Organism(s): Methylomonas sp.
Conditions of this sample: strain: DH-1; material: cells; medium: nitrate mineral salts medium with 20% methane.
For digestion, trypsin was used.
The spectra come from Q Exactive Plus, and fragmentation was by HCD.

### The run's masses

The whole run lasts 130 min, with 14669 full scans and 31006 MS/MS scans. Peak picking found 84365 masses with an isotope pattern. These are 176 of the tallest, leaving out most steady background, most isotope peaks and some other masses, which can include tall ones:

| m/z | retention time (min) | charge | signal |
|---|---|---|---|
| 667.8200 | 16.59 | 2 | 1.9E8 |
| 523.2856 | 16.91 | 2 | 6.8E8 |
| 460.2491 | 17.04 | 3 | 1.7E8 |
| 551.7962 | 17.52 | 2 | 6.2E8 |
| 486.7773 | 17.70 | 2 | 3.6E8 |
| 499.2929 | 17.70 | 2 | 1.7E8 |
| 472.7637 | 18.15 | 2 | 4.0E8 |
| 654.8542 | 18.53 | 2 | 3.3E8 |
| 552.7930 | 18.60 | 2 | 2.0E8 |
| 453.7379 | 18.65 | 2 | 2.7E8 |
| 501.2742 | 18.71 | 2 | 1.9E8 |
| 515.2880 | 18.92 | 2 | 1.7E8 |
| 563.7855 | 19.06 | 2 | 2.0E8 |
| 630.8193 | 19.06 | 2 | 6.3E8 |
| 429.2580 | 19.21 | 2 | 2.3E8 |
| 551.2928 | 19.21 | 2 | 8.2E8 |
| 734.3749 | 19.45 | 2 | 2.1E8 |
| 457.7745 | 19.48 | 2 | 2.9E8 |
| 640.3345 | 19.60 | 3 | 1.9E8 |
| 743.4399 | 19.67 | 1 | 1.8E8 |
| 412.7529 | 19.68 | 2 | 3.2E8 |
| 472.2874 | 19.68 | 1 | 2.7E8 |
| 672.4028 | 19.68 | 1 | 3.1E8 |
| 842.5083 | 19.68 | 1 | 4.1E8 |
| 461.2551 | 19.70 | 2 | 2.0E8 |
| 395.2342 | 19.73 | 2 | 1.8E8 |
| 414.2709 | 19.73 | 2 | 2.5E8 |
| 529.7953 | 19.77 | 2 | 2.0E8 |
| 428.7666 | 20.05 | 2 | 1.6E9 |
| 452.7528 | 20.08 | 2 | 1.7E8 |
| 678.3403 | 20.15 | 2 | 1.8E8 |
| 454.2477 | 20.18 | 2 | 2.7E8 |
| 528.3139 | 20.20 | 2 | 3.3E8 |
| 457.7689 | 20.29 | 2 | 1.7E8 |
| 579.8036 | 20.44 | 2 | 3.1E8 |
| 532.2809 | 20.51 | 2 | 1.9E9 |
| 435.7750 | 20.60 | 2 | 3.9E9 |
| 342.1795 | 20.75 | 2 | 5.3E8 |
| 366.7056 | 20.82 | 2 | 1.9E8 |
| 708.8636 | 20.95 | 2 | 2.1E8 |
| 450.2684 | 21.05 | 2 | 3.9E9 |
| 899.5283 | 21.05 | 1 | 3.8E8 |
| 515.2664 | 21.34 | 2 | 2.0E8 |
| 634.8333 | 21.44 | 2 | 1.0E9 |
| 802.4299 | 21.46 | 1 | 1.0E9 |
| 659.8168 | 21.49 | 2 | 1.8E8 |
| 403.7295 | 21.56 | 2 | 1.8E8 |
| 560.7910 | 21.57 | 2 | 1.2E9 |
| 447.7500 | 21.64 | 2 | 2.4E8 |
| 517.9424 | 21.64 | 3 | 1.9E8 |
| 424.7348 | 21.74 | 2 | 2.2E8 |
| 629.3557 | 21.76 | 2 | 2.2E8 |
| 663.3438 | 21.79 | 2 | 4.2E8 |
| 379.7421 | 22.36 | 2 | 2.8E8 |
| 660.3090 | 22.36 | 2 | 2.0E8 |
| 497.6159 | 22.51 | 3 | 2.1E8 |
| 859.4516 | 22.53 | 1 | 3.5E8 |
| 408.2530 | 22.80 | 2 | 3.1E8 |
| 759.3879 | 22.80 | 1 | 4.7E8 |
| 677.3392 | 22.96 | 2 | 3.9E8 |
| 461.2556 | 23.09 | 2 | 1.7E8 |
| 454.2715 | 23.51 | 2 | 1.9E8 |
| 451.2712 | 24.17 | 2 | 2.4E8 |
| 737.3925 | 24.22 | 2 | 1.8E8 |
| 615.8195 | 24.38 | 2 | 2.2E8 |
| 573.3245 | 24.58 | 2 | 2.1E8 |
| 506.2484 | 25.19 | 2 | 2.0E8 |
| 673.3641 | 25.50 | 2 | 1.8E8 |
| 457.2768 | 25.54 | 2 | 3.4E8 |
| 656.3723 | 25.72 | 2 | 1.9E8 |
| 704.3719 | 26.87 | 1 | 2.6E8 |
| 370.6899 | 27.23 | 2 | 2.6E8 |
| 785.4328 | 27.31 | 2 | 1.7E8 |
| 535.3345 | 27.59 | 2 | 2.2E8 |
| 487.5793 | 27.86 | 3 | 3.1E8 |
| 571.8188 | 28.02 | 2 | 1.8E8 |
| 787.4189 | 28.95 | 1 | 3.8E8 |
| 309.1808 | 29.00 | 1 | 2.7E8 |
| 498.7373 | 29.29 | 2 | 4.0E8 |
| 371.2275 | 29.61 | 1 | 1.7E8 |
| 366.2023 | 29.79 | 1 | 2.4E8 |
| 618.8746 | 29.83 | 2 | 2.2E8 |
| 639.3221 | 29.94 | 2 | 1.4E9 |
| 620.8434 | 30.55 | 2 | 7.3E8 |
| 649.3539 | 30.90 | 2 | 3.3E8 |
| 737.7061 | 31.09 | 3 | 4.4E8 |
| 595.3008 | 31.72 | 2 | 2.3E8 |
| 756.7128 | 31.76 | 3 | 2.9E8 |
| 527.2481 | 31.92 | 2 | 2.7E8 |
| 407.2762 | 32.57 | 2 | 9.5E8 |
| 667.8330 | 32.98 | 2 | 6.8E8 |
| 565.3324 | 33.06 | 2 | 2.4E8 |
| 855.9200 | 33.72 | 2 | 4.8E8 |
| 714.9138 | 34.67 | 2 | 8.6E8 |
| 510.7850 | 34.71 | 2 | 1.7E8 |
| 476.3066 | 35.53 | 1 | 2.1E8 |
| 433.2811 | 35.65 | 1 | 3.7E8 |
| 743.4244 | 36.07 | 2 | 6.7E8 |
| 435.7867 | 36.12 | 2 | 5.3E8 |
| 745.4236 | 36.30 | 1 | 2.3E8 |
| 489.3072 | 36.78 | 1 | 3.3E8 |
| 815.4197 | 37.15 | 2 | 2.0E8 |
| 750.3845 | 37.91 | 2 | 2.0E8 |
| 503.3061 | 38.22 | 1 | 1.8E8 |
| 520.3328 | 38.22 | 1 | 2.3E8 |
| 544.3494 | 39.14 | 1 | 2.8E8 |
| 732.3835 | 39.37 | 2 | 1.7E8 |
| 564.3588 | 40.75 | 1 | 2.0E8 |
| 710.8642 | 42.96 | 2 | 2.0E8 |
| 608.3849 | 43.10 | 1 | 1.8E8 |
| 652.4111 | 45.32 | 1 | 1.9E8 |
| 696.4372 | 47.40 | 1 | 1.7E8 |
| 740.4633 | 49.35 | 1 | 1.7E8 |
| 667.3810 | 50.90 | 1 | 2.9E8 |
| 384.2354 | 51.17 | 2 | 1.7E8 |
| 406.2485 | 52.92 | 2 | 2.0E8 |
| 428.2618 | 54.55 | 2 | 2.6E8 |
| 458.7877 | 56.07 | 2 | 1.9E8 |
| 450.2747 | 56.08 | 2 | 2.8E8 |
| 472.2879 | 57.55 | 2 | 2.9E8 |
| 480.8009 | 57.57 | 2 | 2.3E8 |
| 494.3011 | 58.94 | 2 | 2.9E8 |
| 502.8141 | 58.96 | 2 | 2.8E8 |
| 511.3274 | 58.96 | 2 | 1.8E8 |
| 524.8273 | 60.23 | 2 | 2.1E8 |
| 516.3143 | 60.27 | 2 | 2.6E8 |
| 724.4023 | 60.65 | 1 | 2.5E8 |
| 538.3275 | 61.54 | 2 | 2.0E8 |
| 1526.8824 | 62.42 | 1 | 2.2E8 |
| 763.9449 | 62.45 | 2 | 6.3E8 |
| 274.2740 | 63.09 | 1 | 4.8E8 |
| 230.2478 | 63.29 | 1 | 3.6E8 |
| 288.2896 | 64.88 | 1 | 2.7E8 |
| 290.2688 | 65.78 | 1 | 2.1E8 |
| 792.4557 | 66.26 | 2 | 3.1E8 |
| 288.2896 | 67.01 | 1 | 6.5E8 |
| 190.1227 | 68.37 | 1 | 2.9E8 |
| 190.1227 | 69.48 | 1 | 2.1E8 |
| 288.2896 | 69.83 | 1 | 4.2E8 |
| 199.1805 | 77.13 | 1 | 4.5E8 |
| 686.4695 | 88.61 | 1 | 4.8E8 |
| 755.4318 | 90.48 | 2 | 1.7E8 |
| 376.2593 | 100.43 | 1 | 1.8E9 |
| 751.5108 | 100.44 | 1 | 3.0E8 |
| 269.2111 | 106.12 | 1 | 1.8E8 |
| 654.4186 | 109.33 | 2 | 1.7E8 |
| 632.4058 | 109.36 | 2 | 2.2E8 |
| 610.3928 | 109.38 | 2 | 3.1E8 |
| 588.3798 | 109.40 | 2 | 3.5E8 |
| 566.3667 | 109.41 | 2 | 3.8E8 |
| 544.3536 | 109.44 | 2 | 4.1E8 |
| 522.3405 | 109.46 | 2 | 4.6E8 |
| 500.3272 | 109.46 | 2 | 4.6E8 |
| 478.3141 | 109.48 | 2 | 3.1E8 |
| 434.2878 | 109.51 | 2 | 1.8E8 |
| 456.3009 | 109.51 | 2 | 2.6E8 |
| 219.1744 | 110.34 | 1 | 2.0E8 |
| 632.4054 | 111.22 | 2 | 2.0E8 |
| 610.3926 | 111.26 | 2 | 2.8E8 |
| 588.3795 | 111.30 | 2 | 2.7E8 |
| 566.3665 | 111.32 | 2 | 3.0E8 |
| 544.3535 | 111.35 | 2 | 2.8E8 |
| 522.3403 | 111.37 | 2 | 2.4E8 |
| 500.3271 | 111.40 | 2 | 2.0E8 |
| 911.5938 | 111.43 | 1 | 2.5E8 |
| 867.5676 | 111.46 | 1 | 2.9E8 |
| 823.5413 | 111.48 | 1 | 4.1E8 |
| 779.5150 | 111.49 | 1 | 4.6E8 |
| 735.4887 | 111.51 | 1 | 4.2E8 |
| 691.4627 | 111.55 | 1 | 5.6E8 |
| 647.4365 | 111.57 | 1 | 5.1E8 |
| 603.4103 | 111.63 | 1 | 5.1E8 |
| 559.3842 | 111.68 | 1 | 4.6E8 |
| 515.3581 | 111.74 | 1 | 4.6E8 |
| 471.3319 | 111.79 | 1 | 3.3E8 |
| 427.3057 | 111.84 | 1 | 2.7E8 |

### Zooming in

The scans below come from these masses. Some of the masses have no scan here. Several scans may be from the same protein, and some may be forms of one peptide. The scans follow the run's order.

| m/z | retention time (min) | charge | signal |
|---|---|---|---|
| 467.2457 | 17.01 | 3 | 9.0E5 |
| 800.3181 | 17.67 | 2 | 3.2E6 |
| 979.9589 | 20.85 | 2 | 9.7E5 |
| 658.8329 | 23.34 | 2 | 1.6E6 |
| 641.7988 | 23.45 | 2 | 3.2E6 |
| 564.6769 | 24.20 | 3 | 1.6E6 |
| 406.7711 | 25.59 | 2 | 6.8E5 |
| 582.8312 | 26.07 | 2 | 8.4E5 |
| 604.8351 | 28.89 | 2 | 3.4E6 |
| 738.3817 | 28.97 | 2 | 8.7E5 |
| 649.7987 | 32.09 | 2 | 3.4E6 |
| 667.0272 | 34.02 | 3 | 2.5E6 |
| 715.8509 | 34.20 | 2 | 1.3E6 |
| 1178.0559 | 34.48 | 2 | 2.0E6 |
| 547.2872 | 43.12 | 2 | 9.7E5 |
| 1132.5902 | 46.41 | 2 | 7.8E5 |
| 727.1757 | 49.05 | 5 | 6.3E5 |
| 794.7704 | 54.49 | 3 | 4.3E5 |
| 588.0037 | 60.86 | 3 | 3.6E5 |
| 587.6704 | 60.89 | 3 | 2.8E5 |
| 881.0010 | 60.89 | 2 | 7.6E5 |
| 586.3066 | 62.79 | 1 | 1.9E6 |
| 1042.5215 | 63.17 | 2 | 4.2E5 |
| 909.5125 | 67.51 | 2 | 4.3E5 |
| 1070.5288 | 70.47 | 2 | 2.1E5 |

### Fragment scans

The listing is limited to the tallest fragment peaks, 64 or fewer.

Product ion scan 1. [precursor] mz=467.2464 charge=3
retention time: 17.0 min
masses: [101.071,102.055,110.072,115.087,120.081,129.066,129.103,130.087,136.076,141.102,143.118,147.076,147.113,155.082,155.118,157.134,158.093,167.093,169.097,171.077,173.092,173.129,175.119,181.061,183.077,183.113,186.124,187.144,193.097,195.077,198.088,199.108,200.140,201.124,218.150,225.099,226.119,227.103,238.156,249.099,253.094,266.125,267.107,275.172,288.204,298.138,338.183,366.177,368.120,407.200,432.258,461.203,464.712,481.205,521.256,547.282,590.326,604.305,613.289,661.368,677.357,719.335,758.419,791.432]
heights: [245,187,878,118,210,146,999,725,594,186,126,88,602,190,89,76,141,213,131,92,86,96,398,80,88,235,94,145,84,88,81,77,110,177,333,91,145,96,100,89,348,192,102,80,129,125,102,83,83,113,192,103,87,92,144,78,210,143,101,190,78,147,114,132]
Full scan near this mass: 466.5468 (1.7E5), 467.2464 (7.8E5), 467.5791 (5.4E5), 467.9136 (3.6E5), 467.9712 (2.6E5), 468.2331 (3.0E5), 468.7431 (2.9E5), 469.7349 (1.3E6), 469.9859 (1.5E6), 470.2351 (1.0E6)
Top hit: LDHDKPEAYIAK
Probability correct: 85%
Protein: Uncharacterized protein (A1507_04780, A0A177NTC7, Methylomonas koyamae)
Interpreted peaks: 129.103 [y1-H2O], 110.072 [H immonium], 130.087 [y1-NH3], 147.113 [y1], 136.076 [Y immonium], 218.150 [y2], 102.055 [E immonium], 201.124 [a2], 791.432 [y7], 298.138 [PEA internal], 200.140 [y2-H2O], 461.203 [PEAY internal], 338.183 [a3], 481.205 [b4], 368.120 [DHD internal], 366.177 [b3], 677.357 [y6-NH3]

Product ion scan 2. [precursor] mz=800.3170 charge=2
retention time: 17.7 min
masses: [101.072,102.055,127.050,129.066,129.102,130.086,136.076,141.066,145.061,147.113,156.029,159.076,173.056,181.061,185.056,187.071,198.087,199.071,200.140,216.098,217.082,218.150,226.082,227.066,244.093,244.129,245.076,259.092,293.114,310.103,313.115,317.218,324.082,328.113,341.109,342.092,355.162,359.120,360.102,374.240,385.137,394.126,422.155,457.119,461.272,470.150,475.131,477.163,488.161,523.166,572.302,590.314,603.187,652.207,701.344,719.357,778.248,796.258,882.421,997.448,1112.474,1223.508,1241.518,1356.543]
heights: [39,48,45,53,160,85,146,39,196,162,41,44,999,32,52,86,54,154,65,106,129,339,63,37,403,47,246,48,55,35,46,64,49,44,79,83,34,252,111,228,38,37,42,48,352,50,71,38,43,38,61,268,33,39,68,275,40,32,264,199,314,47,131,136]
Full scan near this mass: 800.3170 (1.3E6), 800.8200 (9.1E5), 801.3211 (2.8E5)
Top hit: DGADEDDYEESGVAK
Probability correct: 99%
Protein: Elongation factor-1 alpha (A1507_00930, A0A177N9U6, Methylomonas koyamae)
Interpreted peaks: 173.056 [b2], 244.093 [b3], 461.272 [y5], 218.150 [y2], 1112.474 [y10], 719.357 [y7], 590.314 [y6], 882.421 [y8], 359.120 [b4], 245.076 [DE internal], 374.240 [y4], 997.448 [y9], 145.061 [a2], 147.113 [y1], 129.102 [y1-H2O], 199.071 [ES-H2O internal], 136.076 [Y immonium], 1356.543 [y12], 1241.518 [y11], 217.082 [ES internal], 360.102 [DED internal], 216.098 [a3], 187.071 [AD internal], 130.086 [y1-NH3], 342.092 [DED-H2O internal], 341.109 [b4-H2O], 475.131 [DEDD internal], 701.344 [y7-H2O], 200.140 [y2-H2O], 317.218 [y3], 226.082 [b3-H2O], 572.302 [y6-H2O], 293.114 [YE internal], 129.066 [GA internal], 470.150 [b5-H2O], 102.055 [E immonium], 259.092 [EE internal], 1223.508 [y11-H2O], 244.129 [SGV internal], 159.076 [AD-CO internal], 488.161 [b5], 422.155 [YEE internal], 101.072 [GA-CO internal], 523.166 [EDDY internal], 227.066 [DE-H2O internal], 394.126 [DDY internal], 603.187 [b6]

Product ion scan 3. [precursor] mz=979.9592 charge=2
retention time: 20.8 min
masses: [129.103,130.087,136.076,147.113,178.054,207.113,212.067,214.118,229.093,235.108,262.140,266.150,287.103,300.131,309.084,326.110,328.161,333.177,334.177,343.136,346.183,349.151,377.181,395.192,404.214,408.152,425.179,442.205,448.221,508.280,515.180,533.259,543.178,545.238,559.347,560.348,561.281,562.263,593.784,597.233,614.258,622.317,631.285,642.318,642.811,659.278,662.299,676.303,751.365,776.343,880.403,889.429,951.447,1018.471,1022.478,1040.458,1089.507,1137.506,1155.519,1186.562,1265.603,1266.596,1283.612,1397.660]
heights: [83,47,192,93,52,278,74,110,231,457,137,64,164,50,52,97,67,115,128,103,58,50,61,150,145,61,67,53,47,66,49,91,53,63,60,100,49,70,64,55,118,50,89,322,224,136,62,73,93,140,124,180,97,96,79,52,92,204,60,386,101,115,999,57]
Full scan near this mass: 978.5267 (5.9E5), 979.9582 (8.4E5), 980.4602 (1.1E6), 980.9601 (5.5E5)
Top hit: AYVNNNPPAELNEEAADK
Probability correct: 99%
Protein: MxaD protein (A1507_12400, A0A177NF05, Methylomonas koyamae)
Interpreted peaks: 1283.612 [y12], 235.108 [b2], 1186.562 [y11], 207.113 [a2], 229.093 [NN internal], 136.076 [Y immonium], 889.429 [y8], 395.192 [PPAE internal], 404.214 [y4], 776.343 [y7], 262.140 [y2], 659.278 [b6-NH3], 334.177 [b3], 1266.596 [y12-NH3], 333.177 [y3], 214.118 [VN internal], 343.136 [NNN internal], 1265.603 [y12-H2O], 1018.471 [y9], 147.113 [y1], 1089.507 [y10], 533.259 [y5], 129.103 [y1-H2O], 676.303 [b6], 562.263 [b5], 328.161 [VNN internal], 508.280 [PPAEL internal], 593.784 [y11++], 266.150 [PPA internal], 545.238 [b5-NH3], 662.299 [y6], 377.181 [YVN internal], 1397.660 [y13], 442.205 [VNNN internal], 622.317 [PPAELN internal], 130.087 [y1-NH3], 448.221 [b4]

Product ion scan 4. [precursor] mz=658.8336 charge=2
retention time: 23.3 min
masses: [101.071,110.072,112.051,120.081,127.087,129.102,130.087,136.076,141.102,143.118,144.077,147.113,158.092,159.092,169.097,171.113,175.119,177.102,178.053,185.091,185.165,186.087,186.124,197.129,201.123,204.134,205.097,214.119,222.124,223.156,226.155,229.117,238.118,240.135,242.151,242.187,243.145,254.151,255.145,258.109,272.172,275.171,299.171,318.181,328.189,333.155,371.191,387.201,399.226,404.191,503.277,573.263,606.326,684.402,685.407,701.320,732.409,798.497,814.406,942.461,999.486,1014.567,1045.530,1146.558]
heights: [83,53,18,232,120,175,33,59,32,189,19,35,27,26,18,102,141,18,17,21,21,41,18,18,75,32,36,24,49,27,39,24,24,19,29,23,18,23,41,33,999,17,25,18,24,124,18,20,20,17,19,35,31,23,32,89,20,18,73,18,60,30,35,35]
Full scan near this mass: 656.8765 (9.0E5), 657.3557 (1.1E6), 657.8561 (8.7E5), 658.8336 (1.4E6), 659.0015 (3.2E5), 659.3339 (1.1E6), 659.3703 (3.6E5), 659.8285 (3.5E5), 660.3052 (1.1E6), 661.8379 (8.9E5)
Top hit: AVFGQIQADDPR
Probability correct: 99%
Protein: RecBCD enzyme subunit RecC (recC, A0AA91DCB4, Methylomonas koyamae)
Interpreted peaks: 272.172 [y2], 120.081 [F immonium], 143.118 [a2], 175.119 [y1], 333.155 [FGQ internal], 171.113 [b2], 701.320 [y6], 101.071 [Q immonium], 814.406 [y7], 999.486 [y9], 255.145 [y2-NH3], 186.087 [GQ internal], 205.097 [FG internal], 573.263 [y5], 1146.558 [y10], 242.151 [QI internal], 158.092 [y1-NH3], 299.171 [GQI internal], 387.201 [y3], 942.461 [y8], 318.181 [b3], 177.102 [FG-CO internal]

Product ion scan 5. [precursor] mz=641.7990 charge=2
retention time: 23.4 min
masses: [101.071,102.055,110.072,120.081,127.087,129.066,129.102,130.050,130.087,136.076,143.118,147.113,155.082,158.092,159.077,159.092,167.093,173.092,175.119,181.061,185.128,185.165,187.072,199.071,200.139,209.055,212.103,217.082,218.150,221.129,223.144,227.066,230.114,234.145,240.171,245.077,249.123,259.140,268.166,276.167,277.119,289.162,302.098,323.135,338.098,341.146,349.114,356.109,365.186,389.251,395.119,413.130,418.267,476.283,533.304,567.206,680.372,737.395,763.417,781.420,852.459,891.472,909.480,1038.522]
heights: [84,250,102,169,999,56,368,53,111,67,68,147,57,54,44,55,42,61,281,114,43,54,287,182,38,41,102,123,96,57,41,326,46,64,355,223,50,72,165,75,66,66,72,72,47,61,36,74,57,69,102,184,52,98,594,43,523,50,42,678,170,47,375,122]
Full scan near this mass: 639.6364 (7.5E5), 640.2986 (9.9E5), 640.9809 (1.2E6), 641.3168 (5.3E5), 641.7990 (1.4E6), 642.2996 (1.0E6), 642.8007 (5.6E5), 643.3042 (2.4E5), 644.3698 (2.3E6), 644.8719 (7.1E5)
Top hit: EDEGATFGSLTR
Probability correct: 99%
Protein: Elongation factor-1 alpha (A1507_00930, A0A177N9U6, Methylomonas koyamae)
Interpreted peaks: 781.420 [y7], 533.304 [y5], 680.372 [y6], 909.480 [y9], 227.066 [b2-H2O], 187.072 [EG internal], 175.119 [y1], 102.055 [a1], 245.077 [b2], 413.130 [b4-H2O], 852.459 [y8], 120.081 [F immonium], 217.082 [a2], 1038.522 [y10], 212.103 [GAT-H2O internal], 476.283 [y4], 101.071 [GA-CO internal], 276.167 [y2], 356.109 [b3-H2O], 259.140 [y2-NH3], 302.098 [DEG internal], 389.251 [y3], 173.092 [AT internal], 221.129 [TF-CO internal], 155.082 [AT-H2O internal], 129.066 [GA internal], 158.092 [y1-NH3], 249.123 [TF internal], 891.472 [y9-H2O], 230.114 [GAT internal], 159.077 [EG-CO internal], 763.417 [y7-H2O]

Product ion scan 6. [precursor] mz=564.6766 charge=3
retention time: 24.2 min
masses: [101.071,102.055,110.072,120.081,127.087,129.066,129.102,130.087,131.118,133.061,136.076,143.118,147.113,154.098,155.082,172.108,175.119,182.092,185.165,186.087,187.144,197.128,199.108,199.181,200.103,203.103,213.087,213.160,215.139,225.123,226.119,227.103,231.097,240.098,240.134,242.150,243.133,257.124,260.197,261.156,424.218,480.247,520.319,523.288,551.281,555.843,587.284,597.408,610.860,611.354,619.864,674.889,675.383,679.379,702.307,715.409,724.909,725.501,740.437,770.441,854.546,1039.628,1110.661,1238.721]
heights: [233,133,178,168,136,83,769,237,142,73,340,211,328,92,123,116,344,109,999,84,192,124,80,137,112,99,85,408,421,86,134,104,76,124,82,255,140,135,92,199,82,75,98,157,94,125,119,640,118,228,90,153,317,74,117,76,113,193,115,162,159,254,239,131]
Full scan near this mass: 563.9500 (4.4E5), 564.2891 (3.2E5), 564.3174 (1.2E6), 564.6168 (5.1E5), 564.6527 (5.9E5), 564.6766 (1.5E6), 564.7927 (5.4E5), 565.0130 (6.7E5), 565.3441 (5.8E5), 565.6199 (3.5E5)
Top hit: VILQQAGQEKPVLLR
Probability correct: 99%
Protein: Uncharacterized protein (A1356_20820, A0A291IJI7, Methylomonas koyamae)
Interpreted peaks: 185.165 [a2], 597.408 [y5], 213.160 [b2], 175.119 [y1], 675.383 [y12-NH3++], 1039.628 [y9], 1110.661 [y10], 101.071 [Q immonium], 611.354 [y11-NH3++], 725.501 [y6], 854.546 [y7], 674.889 [y12-H2O++], 257.124 [QAG internal], 102.055 [E immonium], 1238.721 [y11], 610.860 [y11-H2O++], 740.437 [y13++], 520.319 [y9++], 619.864 [y11++]

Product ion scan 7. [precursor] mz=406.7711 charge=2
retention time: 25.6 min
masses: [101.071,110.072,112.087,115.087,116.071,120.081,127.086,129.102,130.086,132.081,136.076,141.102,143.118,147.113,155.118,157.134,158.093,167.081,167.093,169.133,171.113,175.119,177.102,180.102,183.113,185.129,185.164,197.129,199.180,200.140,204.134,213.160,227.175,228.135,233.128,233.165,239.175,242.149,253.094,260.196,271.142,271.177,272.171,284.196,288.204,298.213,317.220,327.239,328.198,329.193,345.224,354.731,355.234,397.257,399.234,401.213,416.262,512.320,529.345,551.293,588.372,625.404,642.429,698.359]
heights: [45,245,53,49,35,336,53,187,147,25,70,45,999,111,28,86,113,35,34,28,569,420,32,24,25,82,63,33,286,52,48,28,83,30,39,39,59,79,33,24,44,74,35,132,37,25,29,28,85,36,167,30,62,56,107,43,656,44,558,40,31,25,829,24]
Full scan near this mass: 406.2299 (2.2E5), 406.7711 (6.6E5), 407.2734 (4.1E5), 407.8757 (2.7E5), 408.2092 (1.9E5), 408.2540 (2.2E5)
Top hit: AVLLAGIR
Probability correct: 99%
Protein: High frequency lysogenization protein HflD homolog (hflD, A0A177MZZ4, Methylomonas koyamae)
Interpreted peaks: 143.118 [a2], 642.429 [y6], 416.262 [y4], 171.113 [b2], 529.345 [y5], 175.119 [y1], 199.180 [LL-CO internal], 345.224 [y3], 284.196 [b3], 158.093 [y1-NH3], 399.234 [y4-NH3], 157.134 [LA-CO internal], 328.198 [y3-NH3], 227.175 [LL internal], 185.129 [LA internal], 242.149 [LAG internal], 271.177 [y2-NH3], 185.164 [VL-CO internal], 355.234 [LLAG internal], 112.087 [R-NH3 immonium], 512.320 [y5-NH3], 288.204 [y2], 213.160 [VL internal], 625.404 [y6-NH3], 298.213 [LLA internal]

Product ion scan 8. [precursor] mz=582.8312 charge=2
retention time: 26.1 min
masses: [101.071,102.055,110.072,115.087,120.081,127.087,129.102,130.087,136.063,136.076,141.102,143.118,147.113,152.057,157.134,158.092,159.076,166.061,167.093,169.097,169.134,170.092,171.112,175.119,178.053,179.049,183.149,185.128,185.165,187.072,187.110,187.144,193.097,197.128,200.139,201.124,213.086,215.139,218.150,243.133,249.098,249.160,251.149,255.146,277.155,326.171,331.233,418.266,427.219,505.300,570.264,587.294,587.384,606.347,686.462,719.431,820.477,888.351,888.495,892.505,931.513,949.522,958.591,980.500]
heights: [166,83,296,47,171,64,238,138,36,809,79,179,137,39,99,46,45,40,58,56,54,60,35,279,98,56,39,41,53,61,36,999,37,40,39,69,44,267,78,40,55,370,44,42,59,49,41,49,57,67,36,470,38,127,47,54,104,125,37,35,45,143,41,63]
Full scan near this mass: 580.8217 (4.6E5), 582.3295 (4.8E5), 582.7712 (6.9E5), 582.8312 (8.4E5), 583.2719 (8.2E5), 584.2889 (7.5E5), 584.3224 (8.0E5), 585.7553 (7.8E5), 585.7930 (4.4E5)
Top hit: TLETLTSSLAK selected as M+1
Probability correct: 99%
Protein: RecBCD enzyme subunit RecC (recC, A0AA91DCB4, Methylomonas koyamae)
Interpreted peaks: 187.144 [a2], 215.139 [b2], 129.102 [y1-H2O], 949.522 [y9], 130.087 [y1-NH3], 147.113 [y1], 606.347 [y6], 820.477 [y8], 102.055 [E immonium], 218.150 [y2], 201.124 [y2-NH3], 505.300 [y5], 427.219 [b4-H2O], 719.431 [y7], 326.171 [b3-H2O], 418.266 [y4], 931.513 [y9-H2O], 331.233 [y3], 197.128 [b2-H2O], 200.139 [y2-H2O]

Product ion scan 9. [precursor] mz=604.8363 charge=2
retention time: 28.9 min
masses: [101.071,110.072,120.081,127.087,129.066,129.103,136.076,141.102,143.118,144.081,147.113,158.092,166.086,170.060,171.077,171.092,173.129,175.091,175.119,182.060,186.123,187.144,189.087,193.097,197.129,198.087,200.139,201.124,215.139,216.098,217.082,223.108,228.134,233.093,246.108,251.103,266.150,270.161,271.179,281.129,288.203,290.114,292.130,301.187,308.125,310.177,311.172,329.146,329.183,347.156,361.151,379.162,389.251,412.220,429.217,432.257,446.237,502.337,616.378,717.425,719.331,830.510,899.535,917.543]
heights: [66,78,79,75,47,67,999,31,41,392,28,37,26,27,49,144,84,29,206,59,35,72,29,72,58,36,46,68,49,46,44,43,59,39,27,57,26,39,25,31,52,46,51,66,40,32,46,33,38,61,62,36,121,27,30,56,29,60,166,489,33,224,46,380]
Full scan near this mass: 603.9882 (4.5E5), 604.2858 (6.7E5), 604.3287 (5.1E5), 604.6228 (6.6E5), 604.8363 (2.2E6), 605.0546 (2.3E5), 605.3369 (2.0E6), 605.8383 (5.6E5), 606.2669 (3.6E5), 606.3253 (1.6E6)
Top hit: AGYSLTNITIR
Probability correct: 99%
Protein: Uncharacterized protein (A1507_04780, A0A177NTC7, Methylomonas koyamae)
Interpreted peaks: 136.076 [Y immonium], 717.425 [y6], 917.543 [y8], 830.510 [y7], 175.119 [y1], 616.378 [y5], 389.251 [y3], 173.129 [SL-CO internal], 187.144 [LT-CO internal], 201.124 [SL internal], 101.071 [a2], 361.151 [b4-H2O], 502.337 [y4], 228.134 [NI internal], 197.129 [LT-H2O internal], 251.103 [YS internal], 288.203 [y2], 292.130 [b3], 215.139 [LT internal], 129.066 [b2], 200.139 [NI-CO internal], 290.114 [GYS-H2O internal], 899.535 [y8-H2O], 216.098 [TN internal], 311.172 [LTN-H2O internal], 223.108 [YS-CO internal], 308.125 [GYS internal], 233.093 [YS-H2O internal], 329.183 [LTN internal], 158.092 [y1-NH3], 379.162 [b4], 198.087 [TN-H2O internal], 271.179 [y2-NH3]

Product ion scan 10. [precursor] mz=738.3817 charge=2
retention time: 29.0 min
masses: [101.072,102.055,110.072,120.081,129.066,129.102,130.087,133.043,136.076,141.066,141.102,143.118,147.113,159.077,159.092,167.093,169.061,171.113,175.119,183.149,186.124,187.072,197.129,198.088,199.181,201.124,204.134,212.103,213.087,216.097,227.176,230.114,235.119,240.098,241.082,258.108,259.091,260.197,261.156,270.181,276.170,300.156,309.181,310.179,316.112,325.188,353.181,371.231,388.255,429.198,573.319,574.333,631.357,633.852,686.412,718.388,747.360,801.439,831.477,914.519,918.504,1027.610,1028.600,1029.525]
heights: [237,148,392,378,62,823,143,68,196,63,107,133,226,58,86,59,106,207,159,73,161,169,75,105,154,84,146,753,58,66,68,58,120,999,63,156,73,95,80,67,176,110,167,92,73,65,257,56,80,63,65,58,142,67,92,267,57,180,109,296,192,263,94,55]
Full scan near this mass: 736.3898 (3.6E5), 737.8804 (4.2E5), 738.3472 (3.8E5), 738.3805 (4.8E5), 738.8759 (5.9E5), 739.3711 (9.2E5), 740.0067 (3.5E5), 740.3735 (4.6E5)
Top hit: IGEEQSISGWQLK selected as M+1
Probability correct: 99%
Protein: Uncharacterized protein (A1356_20820, A0A291IJI7, Methylomonas koyamae)
Interpreted peaks: 129.102 [y1-H2O], 718.388 [y6], 101.072 [Q immonium], 147.113 [y1], 171.113 [b2], 918.504 [y8], 102.055 [E immonium], 130.087 [y1-NH3], 631.357 [y5], 143.118 [a2], 300.156 [b3], 831.477 [y7], 260.197 [y2], 159.092 [W immonium], 388.255 [y3], 429.198 [b4], 574.333 [y4], 371.231 [y3-NH3]

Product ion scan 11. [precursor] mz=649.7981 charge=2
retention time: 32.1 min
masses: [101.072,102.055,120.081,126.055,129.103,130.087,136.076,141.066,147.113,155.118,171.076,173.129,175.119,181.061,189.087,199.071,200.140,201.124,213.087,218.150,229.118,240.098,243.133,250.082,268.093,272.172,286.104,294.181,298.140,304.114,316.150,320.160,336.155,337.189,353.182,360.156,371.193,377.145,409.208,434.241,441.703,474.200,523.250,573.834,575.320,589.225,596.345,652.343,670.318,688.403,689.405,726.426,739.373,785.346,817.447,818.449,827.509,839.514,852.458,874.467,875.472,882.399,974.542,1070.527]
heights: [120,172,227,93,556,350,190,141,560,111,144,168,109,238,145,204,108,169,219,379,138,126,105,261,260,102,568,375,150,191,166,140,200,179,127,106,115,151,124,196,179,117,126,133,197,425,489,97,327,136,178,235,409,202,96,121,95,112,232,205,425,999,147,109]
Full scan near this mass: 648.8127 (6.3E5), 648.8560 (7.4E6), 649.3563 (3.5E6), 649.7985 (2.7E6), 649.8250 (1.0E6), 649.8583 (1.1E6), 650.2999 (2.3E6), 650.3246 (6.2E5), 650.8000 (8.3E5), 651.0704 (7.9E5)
Top hit: ESSLPDFNDFK
Probability correct: 99%
Protein: Elongation factor-1 alpha (A1507_00930, A0A177N9U6, Methylomonas koyamae)
Interpreted peaks: 882.399 [y7], 286.104 [b3-H2O], 147.113 [y1], 129.103 [y1-H2O], 589.225 [PDFND internal], 294.181 [y2], 130.087 [y1-NH3], 670.318 [y5], 120.081 [F immonium], 199.071 [b2-H2O], 785.346 [y6], 304.114 [b3], 441.703 [y7++], 102.055 [a1], 377.145 [DFN internal], 189.087 [a2], 523.250 [y4], 409.208 [y3], 474.200 [PDFN internal], 360.156 [PDF internal]

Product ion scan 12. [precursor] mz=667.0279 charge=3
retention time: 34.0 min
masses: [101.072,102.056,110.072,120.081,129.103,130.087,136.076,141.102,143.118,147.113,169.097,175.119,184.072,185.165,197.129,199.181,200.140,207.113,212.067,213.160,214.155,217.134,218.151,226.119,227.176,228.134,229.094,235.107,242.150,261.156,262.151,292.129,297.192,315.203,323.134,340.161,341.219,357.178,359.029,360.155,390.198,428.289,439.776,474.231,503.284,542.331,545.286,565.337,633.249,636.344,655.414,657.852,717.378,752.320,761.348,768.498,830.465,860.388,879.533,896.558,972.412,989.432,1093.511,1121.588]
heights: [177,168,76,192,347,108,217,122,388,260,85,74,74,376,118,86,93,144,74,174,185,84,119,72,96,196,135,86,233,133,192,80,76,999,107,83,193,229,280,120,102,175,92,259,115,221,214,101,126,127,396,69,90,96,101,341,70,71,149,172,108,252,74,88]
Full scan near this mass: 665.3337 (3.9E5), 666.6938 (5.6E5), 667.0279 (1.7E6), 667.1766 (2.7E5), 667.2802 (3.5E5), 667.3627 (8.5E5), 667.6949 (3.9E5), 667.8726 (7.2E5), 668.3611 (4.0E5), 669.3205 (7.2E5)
Top hit: NNKPFDGSEIQLLNLPAK selected as M+1
Probability correct: 99%
Protein: Uncharacterized protein (A1507_04780, A0A177NTC7, Methylomonas koyamae)
Interpreted peaks: 315.203 [y3], 655.414 [y6], 129.103 [y1-H2O], 768.498 [y7], 147.113 [y1], 989.432 [b9], 542.331 [y5], 341.219 [LLN internal], 120.081 [F immonium], 101.072 [Q immonium], 428.289 [y4], 896.558 [y8], 102.056 [E immonium], 879.533 [y8-NH3], 229.094 [b2], 633.249 [PFDGSE internal], 360.155 [PFD internal], 218.151 [y2], 130.087 [y1-NH3], 972.412 [b9-NH3], 200.140 [y2-H2O], 340.161 [b3-NH3], 297.192 [y3-H2O], 212.067 [b2-NH3], 860.388 [b8]

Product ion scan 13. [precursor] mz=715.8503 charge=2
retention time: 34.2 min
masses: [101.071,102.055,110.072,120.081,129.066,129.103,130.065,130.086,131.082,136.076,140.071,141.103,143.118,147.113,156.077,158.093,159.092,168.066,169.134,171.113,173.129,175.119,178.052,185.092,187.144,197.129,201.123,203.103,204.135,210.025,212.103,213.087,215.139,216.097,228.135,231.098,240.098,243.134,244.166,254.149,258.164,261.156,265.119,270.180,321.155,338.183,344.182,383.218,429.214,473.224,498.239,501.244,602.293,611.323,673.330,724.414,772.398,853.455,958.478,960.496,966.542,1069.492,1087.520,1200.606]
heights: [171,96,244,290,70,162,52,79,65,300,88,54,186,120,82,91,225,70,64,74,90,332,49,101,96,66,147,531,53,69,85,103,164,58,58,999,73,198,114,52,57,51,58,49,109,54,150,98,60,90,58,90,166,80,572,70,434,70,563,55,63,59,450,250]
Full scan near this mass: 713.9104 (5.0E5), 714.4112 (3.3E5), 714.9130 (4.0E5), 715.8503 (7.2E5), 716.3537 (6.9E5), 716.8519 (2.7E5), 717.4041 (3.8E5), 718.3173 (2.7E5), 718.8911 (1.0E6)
Top hit: TEIEWVATYYR
Probability correct: 99%
Protein: MxaD protein (A1507_12400, A0A177NF05, Methylomonas koyamae)
Interpreted peaks: 231.098 [b2], 673.330 [y5], 958.478 [y7], 203.103 [a2], 1087.520 [y8], 772.398 [y6], 175.119 [y1], 136.076 [Y immonium], 1200.606 [y9], 159.092 [W immonium], 243.134 [EI internal], 143.118 [VA-CO internal], 602.293 [y4], 215.139 [EI-CO internal], 344.182 [b3], 321.155 [y2-NH3], 213.087 [b2-H2O], 102.055 [E immonium], 158.093 [y1-NH3], 501.244 [y3], 473.224 [b4], 171.113 [VA internal], 429.214 [IEW internal], 265.119 [TY internal], 338.183 [y2]

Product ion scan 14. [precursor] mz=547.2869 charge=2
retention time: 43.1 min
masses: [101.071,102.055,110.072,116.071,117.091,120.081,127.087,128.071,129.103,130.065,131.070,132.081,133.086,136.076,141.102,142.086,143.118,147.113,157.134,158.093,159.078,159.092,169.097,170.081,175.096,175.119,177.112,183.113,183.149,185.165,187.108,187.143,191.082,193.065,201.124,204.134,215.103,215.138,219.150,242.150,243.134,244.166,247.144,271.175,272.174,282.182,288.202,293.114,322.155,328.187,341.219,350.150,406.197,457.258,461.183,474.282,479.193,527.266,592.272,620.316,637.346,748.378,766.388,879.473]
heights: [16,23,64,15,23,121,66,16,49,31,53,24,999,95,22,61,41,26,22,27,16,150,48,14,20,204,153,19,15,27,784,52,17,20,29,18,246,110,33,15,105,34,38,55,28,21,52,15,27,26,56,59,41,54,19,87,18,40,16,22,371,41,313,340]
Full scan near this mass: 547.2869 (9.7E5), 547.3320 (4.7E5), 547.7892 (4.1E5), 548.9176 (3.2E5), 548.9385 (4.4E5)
Top hit: DVLEYWLR
Probability correct: 99%
Protein: RecBCD enzyme subunit RecC (recC, A0AA91DCB4, Methylomonas koyamae)
Interpreted peaks: 187.108 [a2], 637.346 [y4], 879.473 [y6], 766.388 [y5], 215.103 [b2], 175.119 [y1], 159.092 [W immonium], 215.138 [LE-CO internal], 243.134 [LE internal], 136.076 [Y immonium], 474.282 [y3], 350.150 [YW internal], 271.175 [y2-NH3], 457.258 [y3-NH3], 288.202 [y2], 748.378 [y5-H2O], 406.197 [LEY internal], 158.093 [y1-NH3], 322.155 [YW-CO internal], 328.187 [b3], 102.055 [E immonium], 620.316 [y4-NH3], 461.183 [EYW-H2O internal], 479.193 [EYW internal], 293.114 [EY internal]

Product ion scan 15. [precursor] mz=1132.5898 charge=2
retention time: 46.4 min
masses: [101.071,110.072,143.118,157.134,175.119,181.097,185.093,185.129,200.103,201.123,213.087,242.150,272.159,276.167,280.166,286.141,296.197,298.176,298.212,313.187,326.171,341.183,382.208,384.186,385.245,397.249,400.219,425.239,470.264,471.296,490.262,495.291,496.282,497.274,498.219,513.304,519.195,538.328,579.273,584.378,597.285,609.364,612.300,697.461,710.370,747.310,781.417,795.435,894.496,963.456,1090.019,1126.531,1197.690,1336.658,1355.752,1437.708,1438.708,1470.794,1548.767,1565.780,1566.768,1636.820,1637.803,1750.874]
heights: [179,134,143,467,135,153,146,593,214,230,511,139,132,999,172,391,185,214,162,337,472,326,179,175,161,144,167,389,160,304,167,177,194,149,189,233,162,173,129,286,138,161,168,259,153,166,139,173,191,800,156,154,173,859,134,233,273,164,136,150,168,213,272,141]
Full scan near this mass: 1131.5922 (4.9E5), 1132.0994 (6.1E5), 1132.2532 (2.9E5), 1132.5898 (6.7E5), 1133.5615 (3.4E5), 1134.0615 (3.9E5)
Top hit: ISLAQLAQ[Deamidated]TPLYPGMVSTDTR selected as M+1
Probability correct: 85%
Protein: Uncharacterized protein (A1507_04780, A0A177NTC7, Methylomonas koyamae)
Interpreted peaks: 276.167 [y2], 1336.658 [y12], 963.456 [y9], 313.187 [LAQ internal], 1438.708 [y13 iso1], 1437.708 [y13], 513.304 [b5], 201.123 [b2], 496.282 [b5-NH3], 296.197 [b3-H2O], 101.071 [Q immonium], 495.291 [b5-H2O], 400.219 [SLAQ internal], 609.364 [b6-NH3], 385.245 [b4], 1126.531 [y10], 1750.874 [y16], 175.119 [y1], 272.159 [SLA internal], 579.273 [y5]

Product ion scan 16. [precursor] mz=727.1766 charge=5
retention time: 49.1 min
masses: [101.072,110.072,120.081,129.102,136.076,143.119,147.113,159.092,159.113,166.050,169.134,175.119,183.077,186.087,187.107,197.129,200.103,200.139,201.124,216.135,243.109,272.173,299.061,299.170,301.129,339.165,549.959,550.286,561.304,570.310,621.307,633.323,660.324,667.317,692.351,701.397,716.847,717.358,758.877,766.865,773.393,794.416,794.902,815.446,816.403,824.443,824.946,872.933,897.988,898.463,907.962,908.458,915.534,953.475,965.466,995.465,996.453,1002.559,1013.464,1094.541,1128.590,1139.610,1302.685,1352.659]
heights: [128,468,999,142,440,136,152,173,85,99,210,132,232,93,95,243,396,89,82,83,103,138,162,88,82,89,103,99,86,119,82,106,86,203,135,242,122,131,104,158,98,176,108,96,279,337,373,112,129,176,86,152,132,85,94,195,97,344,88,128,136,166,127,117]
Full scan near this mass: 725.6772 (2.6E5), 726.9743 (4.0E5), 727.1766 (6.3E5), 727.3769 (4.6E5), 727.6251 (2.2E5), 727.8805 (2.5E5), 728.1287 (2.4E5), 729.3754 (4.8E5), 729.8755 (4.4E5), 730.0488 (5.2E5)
Top hit: AQAQAEHFGVLHENVLANLADVYHSTISTLQPR selected as M+2
Probability correct: 90%
Protein: High frequency lysogenization protein HflD homolog (hflD, A0A177MZZ4, Methylomonas koyamae)
Interpreted peaks: 120.081 [F immonium], 110.072 [H immonium], 136.076 [Y immonium], 200.103 [b2], 1002.559 [y9], 816.403 [b15++], 701.397 [y6], 183.077 [b2-NH3], 794.416 [y14++], 1139.610 [y10], 766.865 [b14++], 908.458 [b17++], 272.173 [y2], 175.119 [y1], 915.534 [y8], 101.072 [Q immonium], 1302.685 [y11], 570.310 [y10++], 872.933 [b16++], 758.877 [y13++], 965.466 [b18++], 186.087 [AN internal], 299.170 [y5-NH3++], 561.304 [y10-H2O++], 907.962 [y16++], 301.129 [YH internal], 201.124 [IS internal]

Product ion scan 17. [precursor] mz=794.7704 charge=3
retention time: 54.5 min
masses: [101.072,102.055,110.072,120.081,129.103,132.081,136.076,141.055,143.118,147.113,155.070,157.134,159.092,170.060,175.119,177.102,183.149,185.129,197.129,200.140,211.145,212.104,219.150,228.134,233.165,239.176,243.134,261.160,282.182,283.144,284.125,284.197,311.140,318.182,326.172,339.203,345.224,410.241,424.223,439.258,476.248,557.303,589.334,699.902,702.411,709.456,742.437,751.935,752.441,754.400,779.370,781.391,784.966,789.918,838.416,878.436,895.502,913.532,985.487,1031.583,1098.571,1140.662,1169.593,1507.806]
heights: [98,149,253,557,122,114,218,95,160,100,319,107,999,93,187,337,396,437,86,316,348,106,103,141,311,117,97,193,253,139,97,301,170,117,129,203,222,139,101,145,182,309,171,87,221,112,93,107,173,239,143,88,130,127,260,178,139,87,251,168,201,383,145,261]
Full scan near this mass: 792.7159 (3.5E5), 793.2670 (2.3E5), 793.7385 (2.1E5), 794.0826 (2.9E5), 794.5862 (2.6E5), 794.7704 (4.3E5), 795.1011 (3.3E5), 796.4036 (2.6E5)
Top hit: LAVFYPIAPIQALFGSHPDLGR
Probability correct: 99%
Protein: Sensor protein FixL (A1356_22375, A0AA91DHR4, Methylomonas koyamae)
Interpreted peaks: 120.081 [F immonium], 185.129 [b2], 557.303 [y5], 284.197 [b3], 1507.806 [y14], 838.416 [y8], 282.182 [PIA internal], 110.072 [H immonium], 985.487 [y9], 754.400 [y14++], 345.224 [y3], 136.076 [Y immonium], 339.203 [PIQ internal], 1098.571 [y10], 175.119 [y1], 1169.593 [y11], 410.241 [APIQ internal], 326.172 [PDL internal], 789.918 [y15++], 318.182 [AVF internal], 157.134 [a2], 101.072 [Q immonium], 781.391 [y7]
Probable second peptide in the scan: LFWPDLILLGGGASK [z=2] - 147.113 [y1], 261.160 [b2], 476.248 [y6], 589.334 [y7], 702.411 [y8], 1140.662 [y12]

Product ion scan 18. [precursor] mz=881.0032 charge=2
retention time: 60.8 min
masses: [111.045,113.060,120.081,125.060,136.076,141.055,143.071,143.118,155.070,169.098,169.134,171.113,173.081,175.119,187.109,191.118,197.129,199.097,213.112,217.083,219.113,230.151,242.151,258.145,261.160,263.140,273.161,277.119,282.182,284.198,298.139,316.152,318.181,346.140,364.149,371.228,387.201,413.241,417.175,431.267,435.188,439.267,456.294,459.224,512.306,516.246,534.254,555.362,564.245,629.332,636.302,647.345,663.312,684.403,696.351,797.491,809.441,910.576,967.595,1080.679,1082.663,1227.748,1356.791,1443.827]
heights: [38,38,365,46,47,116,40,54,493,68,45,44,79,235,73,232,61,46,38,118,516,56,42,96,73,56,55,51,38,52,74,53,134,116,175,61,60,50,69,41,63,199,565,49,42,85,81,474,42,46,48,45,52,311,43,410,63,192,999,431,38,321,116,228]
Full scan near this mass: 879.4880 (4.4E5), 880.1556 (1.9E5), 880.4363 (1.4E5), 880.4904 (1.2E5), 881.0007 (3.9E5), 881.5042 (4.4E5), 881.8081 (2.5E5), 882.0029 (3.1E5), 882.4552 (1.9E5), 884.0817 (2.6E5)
Top hit: FAVSEFLGLLEVPALR
Probability correct: 99%
Protein: RecBCD enzyme subunit RecC (recC, A0AA91DCB4, Methylomonas koyamae)
Interpreted peaks: 967.595 [y9], 456.294 [y4], 219.113 [b2], 555.362 [y5], 1080.679 [y10], 797.491 [y7], 120.081 [F immonium], 1227.748 [y11], 684.403 [y6], 175.119 [y1], 191.118 [a2], 1443.827 [y13], 439.267 [y4-NH3], 910.576 [y8], 364.149 [SEF internal], 318.181 [b3], 217.083 [SE internal], 346.140 [SEF-H2O internal], 1356.791 [y12], 258.145 [AVS internal], 516.246 [b5-H2O], 534.254 [b5], 298.139 [VSE-H2O internal], 261.160 [FL internal], 187.109 [VS internal], 169.098 [PA internal], 197.129 [VP internal], 387.201 [b4-H2O], 143.118 [AV-CO internal], 316.152 [VSE internal], 284.198 [LGL internal], 663.312 [b6-H2O], 277.119 [EF internal], 413.241 [GLLE internal], 169.134 [VP-CO internal], 171.113 [AV internal], 431.267 [FLGL internal], 282.182 [PAL internal]

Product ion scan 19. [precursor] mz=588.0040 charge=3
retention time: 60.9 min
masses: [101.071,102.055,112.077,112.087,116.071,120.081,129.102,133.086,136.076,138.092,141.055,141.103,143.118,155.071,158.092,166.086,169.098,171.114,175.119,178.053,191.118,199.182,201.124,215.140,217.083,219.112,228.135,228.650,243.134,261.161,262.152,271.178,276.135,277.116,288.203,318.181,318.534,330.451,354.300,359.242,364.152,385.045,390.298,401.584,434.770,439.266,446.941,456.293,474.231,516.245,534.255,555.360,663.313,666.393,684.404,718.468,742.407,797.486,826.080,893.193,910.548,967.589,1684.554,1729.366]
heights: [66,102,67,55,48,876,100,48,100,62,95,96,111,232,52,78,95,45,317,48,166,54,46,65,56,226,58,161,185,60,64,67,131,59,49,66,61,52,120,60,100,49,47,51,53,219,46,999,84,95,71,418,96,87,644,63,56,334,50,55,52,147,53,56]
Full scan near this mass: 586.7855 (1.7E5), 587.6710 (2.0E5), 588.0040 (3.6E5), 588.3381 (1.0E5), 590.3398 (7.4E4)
Top hit: FAVSEFLGLLEVPALR selected as M+1
Probability correct: 99%
Protein: RecBCD enzyme subunit RecC (recC, A0AA91DCB4, Methylomonas koyamae)
Interpreted peaks: 456.293 [y4], 120.081 [F immonium], 684.404 [y6], 555.360 [y5], 797.486 [y7], 175.119 [y1], 219.112 [b2], 439.266 [y4-NH3], 243.134 [LE internal], 191.118 [a2], 228.650 [y4++], 967.589 [y9], 143.118 [AV-CO internal], 102.055 [E immonium], 364.152 [SEF internal], 663.313 [b6-H2O], 141.103 [PA-CO internal], 169.098 [PA internal], 516.245 [b5-H2O], 666.393 [y6-H2O], 534.255 [b5], 271.178 [y2-NH3], 318.181 [b3], 215.140 [LE-CO internal], 359.242 [y3], 261.161 [FL internal], 277.116 [EF internal], 217.083 [SE internal], 112.087 [R-NH3 immonium], 158.092 [y1-NH3], 288.203 [y2], 171.114 [AV internal]

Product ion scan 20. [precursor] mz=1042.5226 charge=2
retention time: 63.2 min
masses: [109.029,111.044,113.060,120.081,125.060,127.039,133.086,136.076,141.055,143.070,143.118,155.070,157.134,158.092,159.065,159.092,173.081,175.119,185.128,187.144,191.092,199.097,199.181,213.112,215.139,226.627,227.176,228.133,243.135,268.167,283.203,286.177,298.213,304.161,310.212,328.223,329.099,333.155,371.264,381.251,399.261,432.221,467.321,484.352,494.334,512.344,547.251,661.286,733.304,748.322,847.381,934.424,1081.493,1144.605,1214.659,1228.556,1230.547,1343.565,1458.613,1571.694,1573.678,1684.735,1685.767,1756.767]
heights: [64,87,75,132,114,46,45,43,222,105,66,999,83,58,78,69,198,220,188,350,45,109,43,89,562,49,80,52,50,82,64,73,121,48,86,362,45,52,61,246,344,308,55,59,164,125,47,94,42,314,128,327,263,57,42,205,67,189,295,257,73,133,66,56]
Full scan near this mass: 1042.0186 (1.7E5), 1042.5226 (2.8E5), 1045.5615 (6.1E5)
Top hit: TLLALLDDFFSVSNDQER selected as M+1
Probability correct: 99%
Protein: RecBCD enzyme subunit RecC (recC, A0AA91DCB4, Methylomonas koyamae)
Interpreted peaks: 215.139 [b2], 328.223 [b3], 187.144 [a2], 399.261 [b4], 934.424 [y8], 748.322 [y6], 432.221 [y3], 1458.613 [y12], 1081.493 [y9], 1571.694 [y13], 381.251 [b4-H2O], 175.119 [y1], 1228.556 [y10], 185.128 [LA internal], 494.334 [b5-H2O], 120.081 [F immonium], 847.381 [y7], 512.344 [b5], 298.213 [LLA internal], 661.286 [y5], 310.212 [b3-H2O], 157.134 [LA-CO internal], 227.176 [LL internal], 371.264 [a4], 484.352 [a5], 158.092 [y1-NH3], 304.161 [y2], 547.251 [y4], 199.181 [LL-CO internal]

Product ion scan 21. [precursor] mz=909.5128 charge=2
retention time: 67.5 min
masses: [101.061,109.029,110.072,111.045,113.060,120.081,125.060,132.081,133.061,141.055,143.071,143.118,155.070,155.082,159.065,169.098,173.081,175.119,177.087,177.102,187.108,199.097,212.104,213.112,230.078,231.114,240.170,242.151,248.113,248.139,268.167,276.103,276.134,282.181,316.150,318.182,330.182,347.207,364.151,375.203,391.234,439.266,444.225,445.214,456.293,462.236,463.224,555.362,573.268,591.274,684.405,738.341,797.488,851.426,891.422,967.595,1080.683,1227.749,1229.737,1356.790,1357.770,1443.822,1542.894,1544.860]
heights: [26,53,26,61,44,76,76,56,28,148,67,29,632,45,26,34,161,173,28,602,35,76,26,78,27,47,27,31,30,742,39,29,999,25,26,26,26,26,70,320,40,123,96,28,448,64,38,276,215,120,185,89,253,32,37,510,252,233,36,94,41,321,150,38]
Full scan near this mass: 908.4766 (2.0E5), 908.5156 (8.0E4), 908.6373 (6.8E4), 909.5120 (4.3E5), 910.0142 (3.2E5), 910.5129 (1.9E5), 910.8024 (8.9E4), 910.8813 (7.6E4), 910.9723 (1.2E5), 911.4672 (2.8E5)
Relative to scan 18, the neutral mass is about 57.02 Da heavier. The peaks in common include scan 18's y5, y6, y7, y9, y10, y11, y12 and y13. Moved by the same mass: scan 18's b2 to 276.134, b3 to 375.203, b5 to 591.274.
Top hit: [Carbamidomethyl]-FAVSEFLGLLEVPALR
Probability correct: 70%
Protein: RecBCD enzyme subunit RecC (recC, A0AA91DCB4, Methylomonas koyamae), if the peptide is right
Interpreted peaks: 276.134 [b2], 248.139 [a2], 177.102 [a1], 967.595 [y9], 456.293 [y4], 1443.822 [y13], 375.203 [b3], 555.362 [y5], 797.488 [y7], 1080.683 [y10], 1227.749 [y11], 573.268 [b5-H2O], 684.405 [y6], 175.119 [y1], 1542.894 [y14], 439.266 [y4-NH3], 591.274 [b5], 444.225 [b4-H2O], 1356.790 [y12], 738.341 [b6], 120.081 [F immonium], 364.151 [SEF internal], 462.236 [b4], 268.167 [VPA internal], 187.108 [VS internal], 169.098 [PA internal], 851.426 [b7], 316.150 [VSE internal], 347.207 [a3], 318.182 [FLG internal], 282.181 [PAL internal]

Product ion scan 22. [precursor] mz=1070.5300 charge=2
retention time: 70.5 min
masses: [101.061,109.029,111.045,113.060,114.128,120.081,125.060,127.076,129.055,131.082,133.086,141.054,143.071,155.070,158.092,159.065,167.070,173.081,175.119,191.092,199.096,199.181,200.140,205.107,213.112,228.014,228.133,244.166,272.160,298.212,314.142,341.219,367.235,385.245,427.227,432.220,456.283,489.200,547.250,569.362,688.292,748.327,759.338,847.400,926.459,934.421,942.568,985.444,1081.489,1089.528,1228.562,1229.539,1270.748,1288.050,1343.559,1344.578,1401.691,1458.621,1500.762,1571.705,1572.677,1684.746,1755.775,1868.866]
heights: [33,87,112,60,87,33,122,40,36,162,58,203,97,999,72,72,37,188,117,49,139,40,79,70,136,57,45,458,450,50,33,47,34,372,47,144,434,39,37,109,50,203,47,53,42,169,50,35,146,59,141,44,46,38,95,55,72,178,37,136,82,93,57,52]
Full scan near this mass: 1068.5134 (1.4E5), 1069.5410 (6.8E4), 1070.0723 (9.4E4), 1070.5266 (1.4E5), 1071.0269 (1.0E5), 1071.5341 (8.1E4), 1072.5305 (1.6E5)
Top hit: [Carbamidomethyl]-TLLALLDDFFSVSNDQER
Probability correct: 70%
Protein: RecBCD enzyme subunit RecC (recC, A0AA91DCB4, Methylomonas koyamae), if the peptide is right
Interpreted peaks: 244.166 [a2], 272.160 [b2], 456.283 [b4], 385.245 [b3], 748.327 [y6], 1458.621 [y12], 934.421 [y8], 131.082 [a1], 1081.489 [y9], 432.220 [y3], 1228.562 [y10], 1571.705 [y13], 175.119 [y1], 569.362 [b5], 158.092 [y1-NH3], 847.400 [y7], 298.212 [LLA internal], 926.459 [y16-NH3++], 547.250 [y4], 367.235 [b3-H2O], 120.081 [F immonium]

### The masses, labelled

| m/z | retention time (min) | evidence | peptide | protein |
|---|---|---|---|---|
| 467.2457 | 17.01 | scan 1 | LDHDKPEAYIAK | Uncharacterized protein (A0A177NTC7) |
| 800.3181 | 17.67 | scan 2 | DGADEDDYEESGVAK | Elongation factor-1 alpha (A0A177N9U6) |
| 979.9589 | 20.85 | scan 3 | AYVNNNPPAELNEEAADK | MxaD protein (A0A177NF05) |
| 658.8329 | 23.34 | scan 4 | AVFGQIQADDPR | recC |
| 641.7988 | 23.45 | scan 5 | EDEGATFGSLTR | Elongation factor-1 alpha (A0A177N9U6) |
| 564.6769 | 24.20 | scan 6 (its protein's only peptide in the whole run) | VILQQAGQEKPVLLR | Uncharacterized protein (A0A291IJI7) (rests on one peptide) |
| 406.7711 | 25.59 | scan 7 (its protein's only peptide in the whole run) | AVLLAGIR | hflD (rests on one peptide) |
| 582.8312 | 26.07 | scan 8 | TLETLTSSLAK selected as M+1 | recC |
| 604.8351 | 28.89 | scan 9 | AGYSLTNITIR | Uncharacterized protein (A0A177NTC7) |
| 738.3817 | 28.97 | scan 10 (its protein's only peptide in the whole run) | IGEEQSISGWQLK selected as M+1 | Uncharacterized protein (A0A291IJI7) (rests on one peptide) |
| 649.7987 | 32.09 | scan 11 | ESSLPDFNDFK | Elongation factor-1 alpha (A0A177N9U6) |
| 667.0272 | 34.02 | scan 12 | NNKPFDGSEIQLLNLPAK selected as M+1 | Uncharacterized protein (A0A177NTC7) |
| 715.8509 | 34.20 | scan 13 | TEIEWVATYYR | MxaD protein (A0A177NF05) |
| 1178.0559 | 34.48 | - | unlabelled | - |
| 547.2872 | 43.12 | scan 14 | DVLEYWLR | recC |
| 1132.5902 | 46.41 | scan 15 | ISLAQLAQ[Deamidated]TPLYPGMVSTDTR selected as M+1 | Uncharacterized protein (A0A177NTC7) |
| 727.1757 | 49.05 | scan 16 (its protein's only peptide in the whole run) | AQAQAEHFGVLHENVLANLADVYHSTISTLQPR selected as M+2 | hflD (rests on one peptide) |
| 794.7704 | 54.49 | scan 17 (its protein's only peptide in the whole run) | LAVFYPIAPIQALFGSHPDLGR | Sensor protein FixL (A0AA91DHR4) (rests on one peptide) |
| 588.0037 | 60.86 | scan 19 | FAVSEFLGLLEVPALR selected as M+1 | recC |
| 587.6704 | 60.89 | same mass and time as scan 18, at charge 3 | FAVSEFLGLLEVPALR | recC |
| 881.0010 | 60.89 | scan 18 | FAVSEFLGLLEVPALR | recC |
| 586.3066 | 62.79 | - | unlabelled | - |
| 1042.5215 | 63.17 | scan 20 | TLLALLDDFFSVSNDQER selected as M+1 | recC |
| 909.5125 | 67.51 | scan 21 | [Carbamidomethyl]-FAVSEFLGLLEVPALR (uncertain) | recC, if the peptide is right |
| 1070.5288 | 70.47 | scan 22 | [Carbamidomethyl]-TLLALLDDFFSVSNDQER (uncertain) | recC, if the peptide is right |

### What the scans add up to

- Scans 1, 9, 12 and 15: 4 peptides of Uncharacterized protein (A1507_04780, A0A177NTC7, Methylomonas koyamae). These scans cover residues 70-81, 118-128 and 210-248 of its 307 residues.
- Scans 2, 5 and 11: 3 peptides of Elongation factor-1 alpha (A1507_00930, A0A177N9U6, Methylomonas koyamae). These scans cover residues 94-108, 121-131 and 139-150 of its 307 residues.
- Scans 3 and 13: 2 peptides of MxaD protein (A1507_12400, A0A177NF05, Methylomonas koyamae). These scans cover residues 140-168 of its 198 residues.
- Scans 4, 8, 14, 18, 19 and 20: 5 peptides of RecBCD enzyme subunit RecC (recC, A0AA91DCB4, Methylomonas koyamae). These scans cover residues 27-34, 439-450, 482-497, 608-625 and 627-637 of its 1186 residues. Scans 21 and 22 may belong here too.
- Scans 6 and 10: 2 peptides of Uncharacterized protein (A1356_20820, A0A291IJI7, Methylomonas koyamae). These scans cover residues 128-140 and 147-161 of its 204 residues.
- Scans 7 and 16: 2 peptides of High frequency lysogenization protein HflD homolog (hflD, A0A177MZZ4, Methylomonas koyamae). These scans cover residues 114-146 and 167-174 of its 207 residues.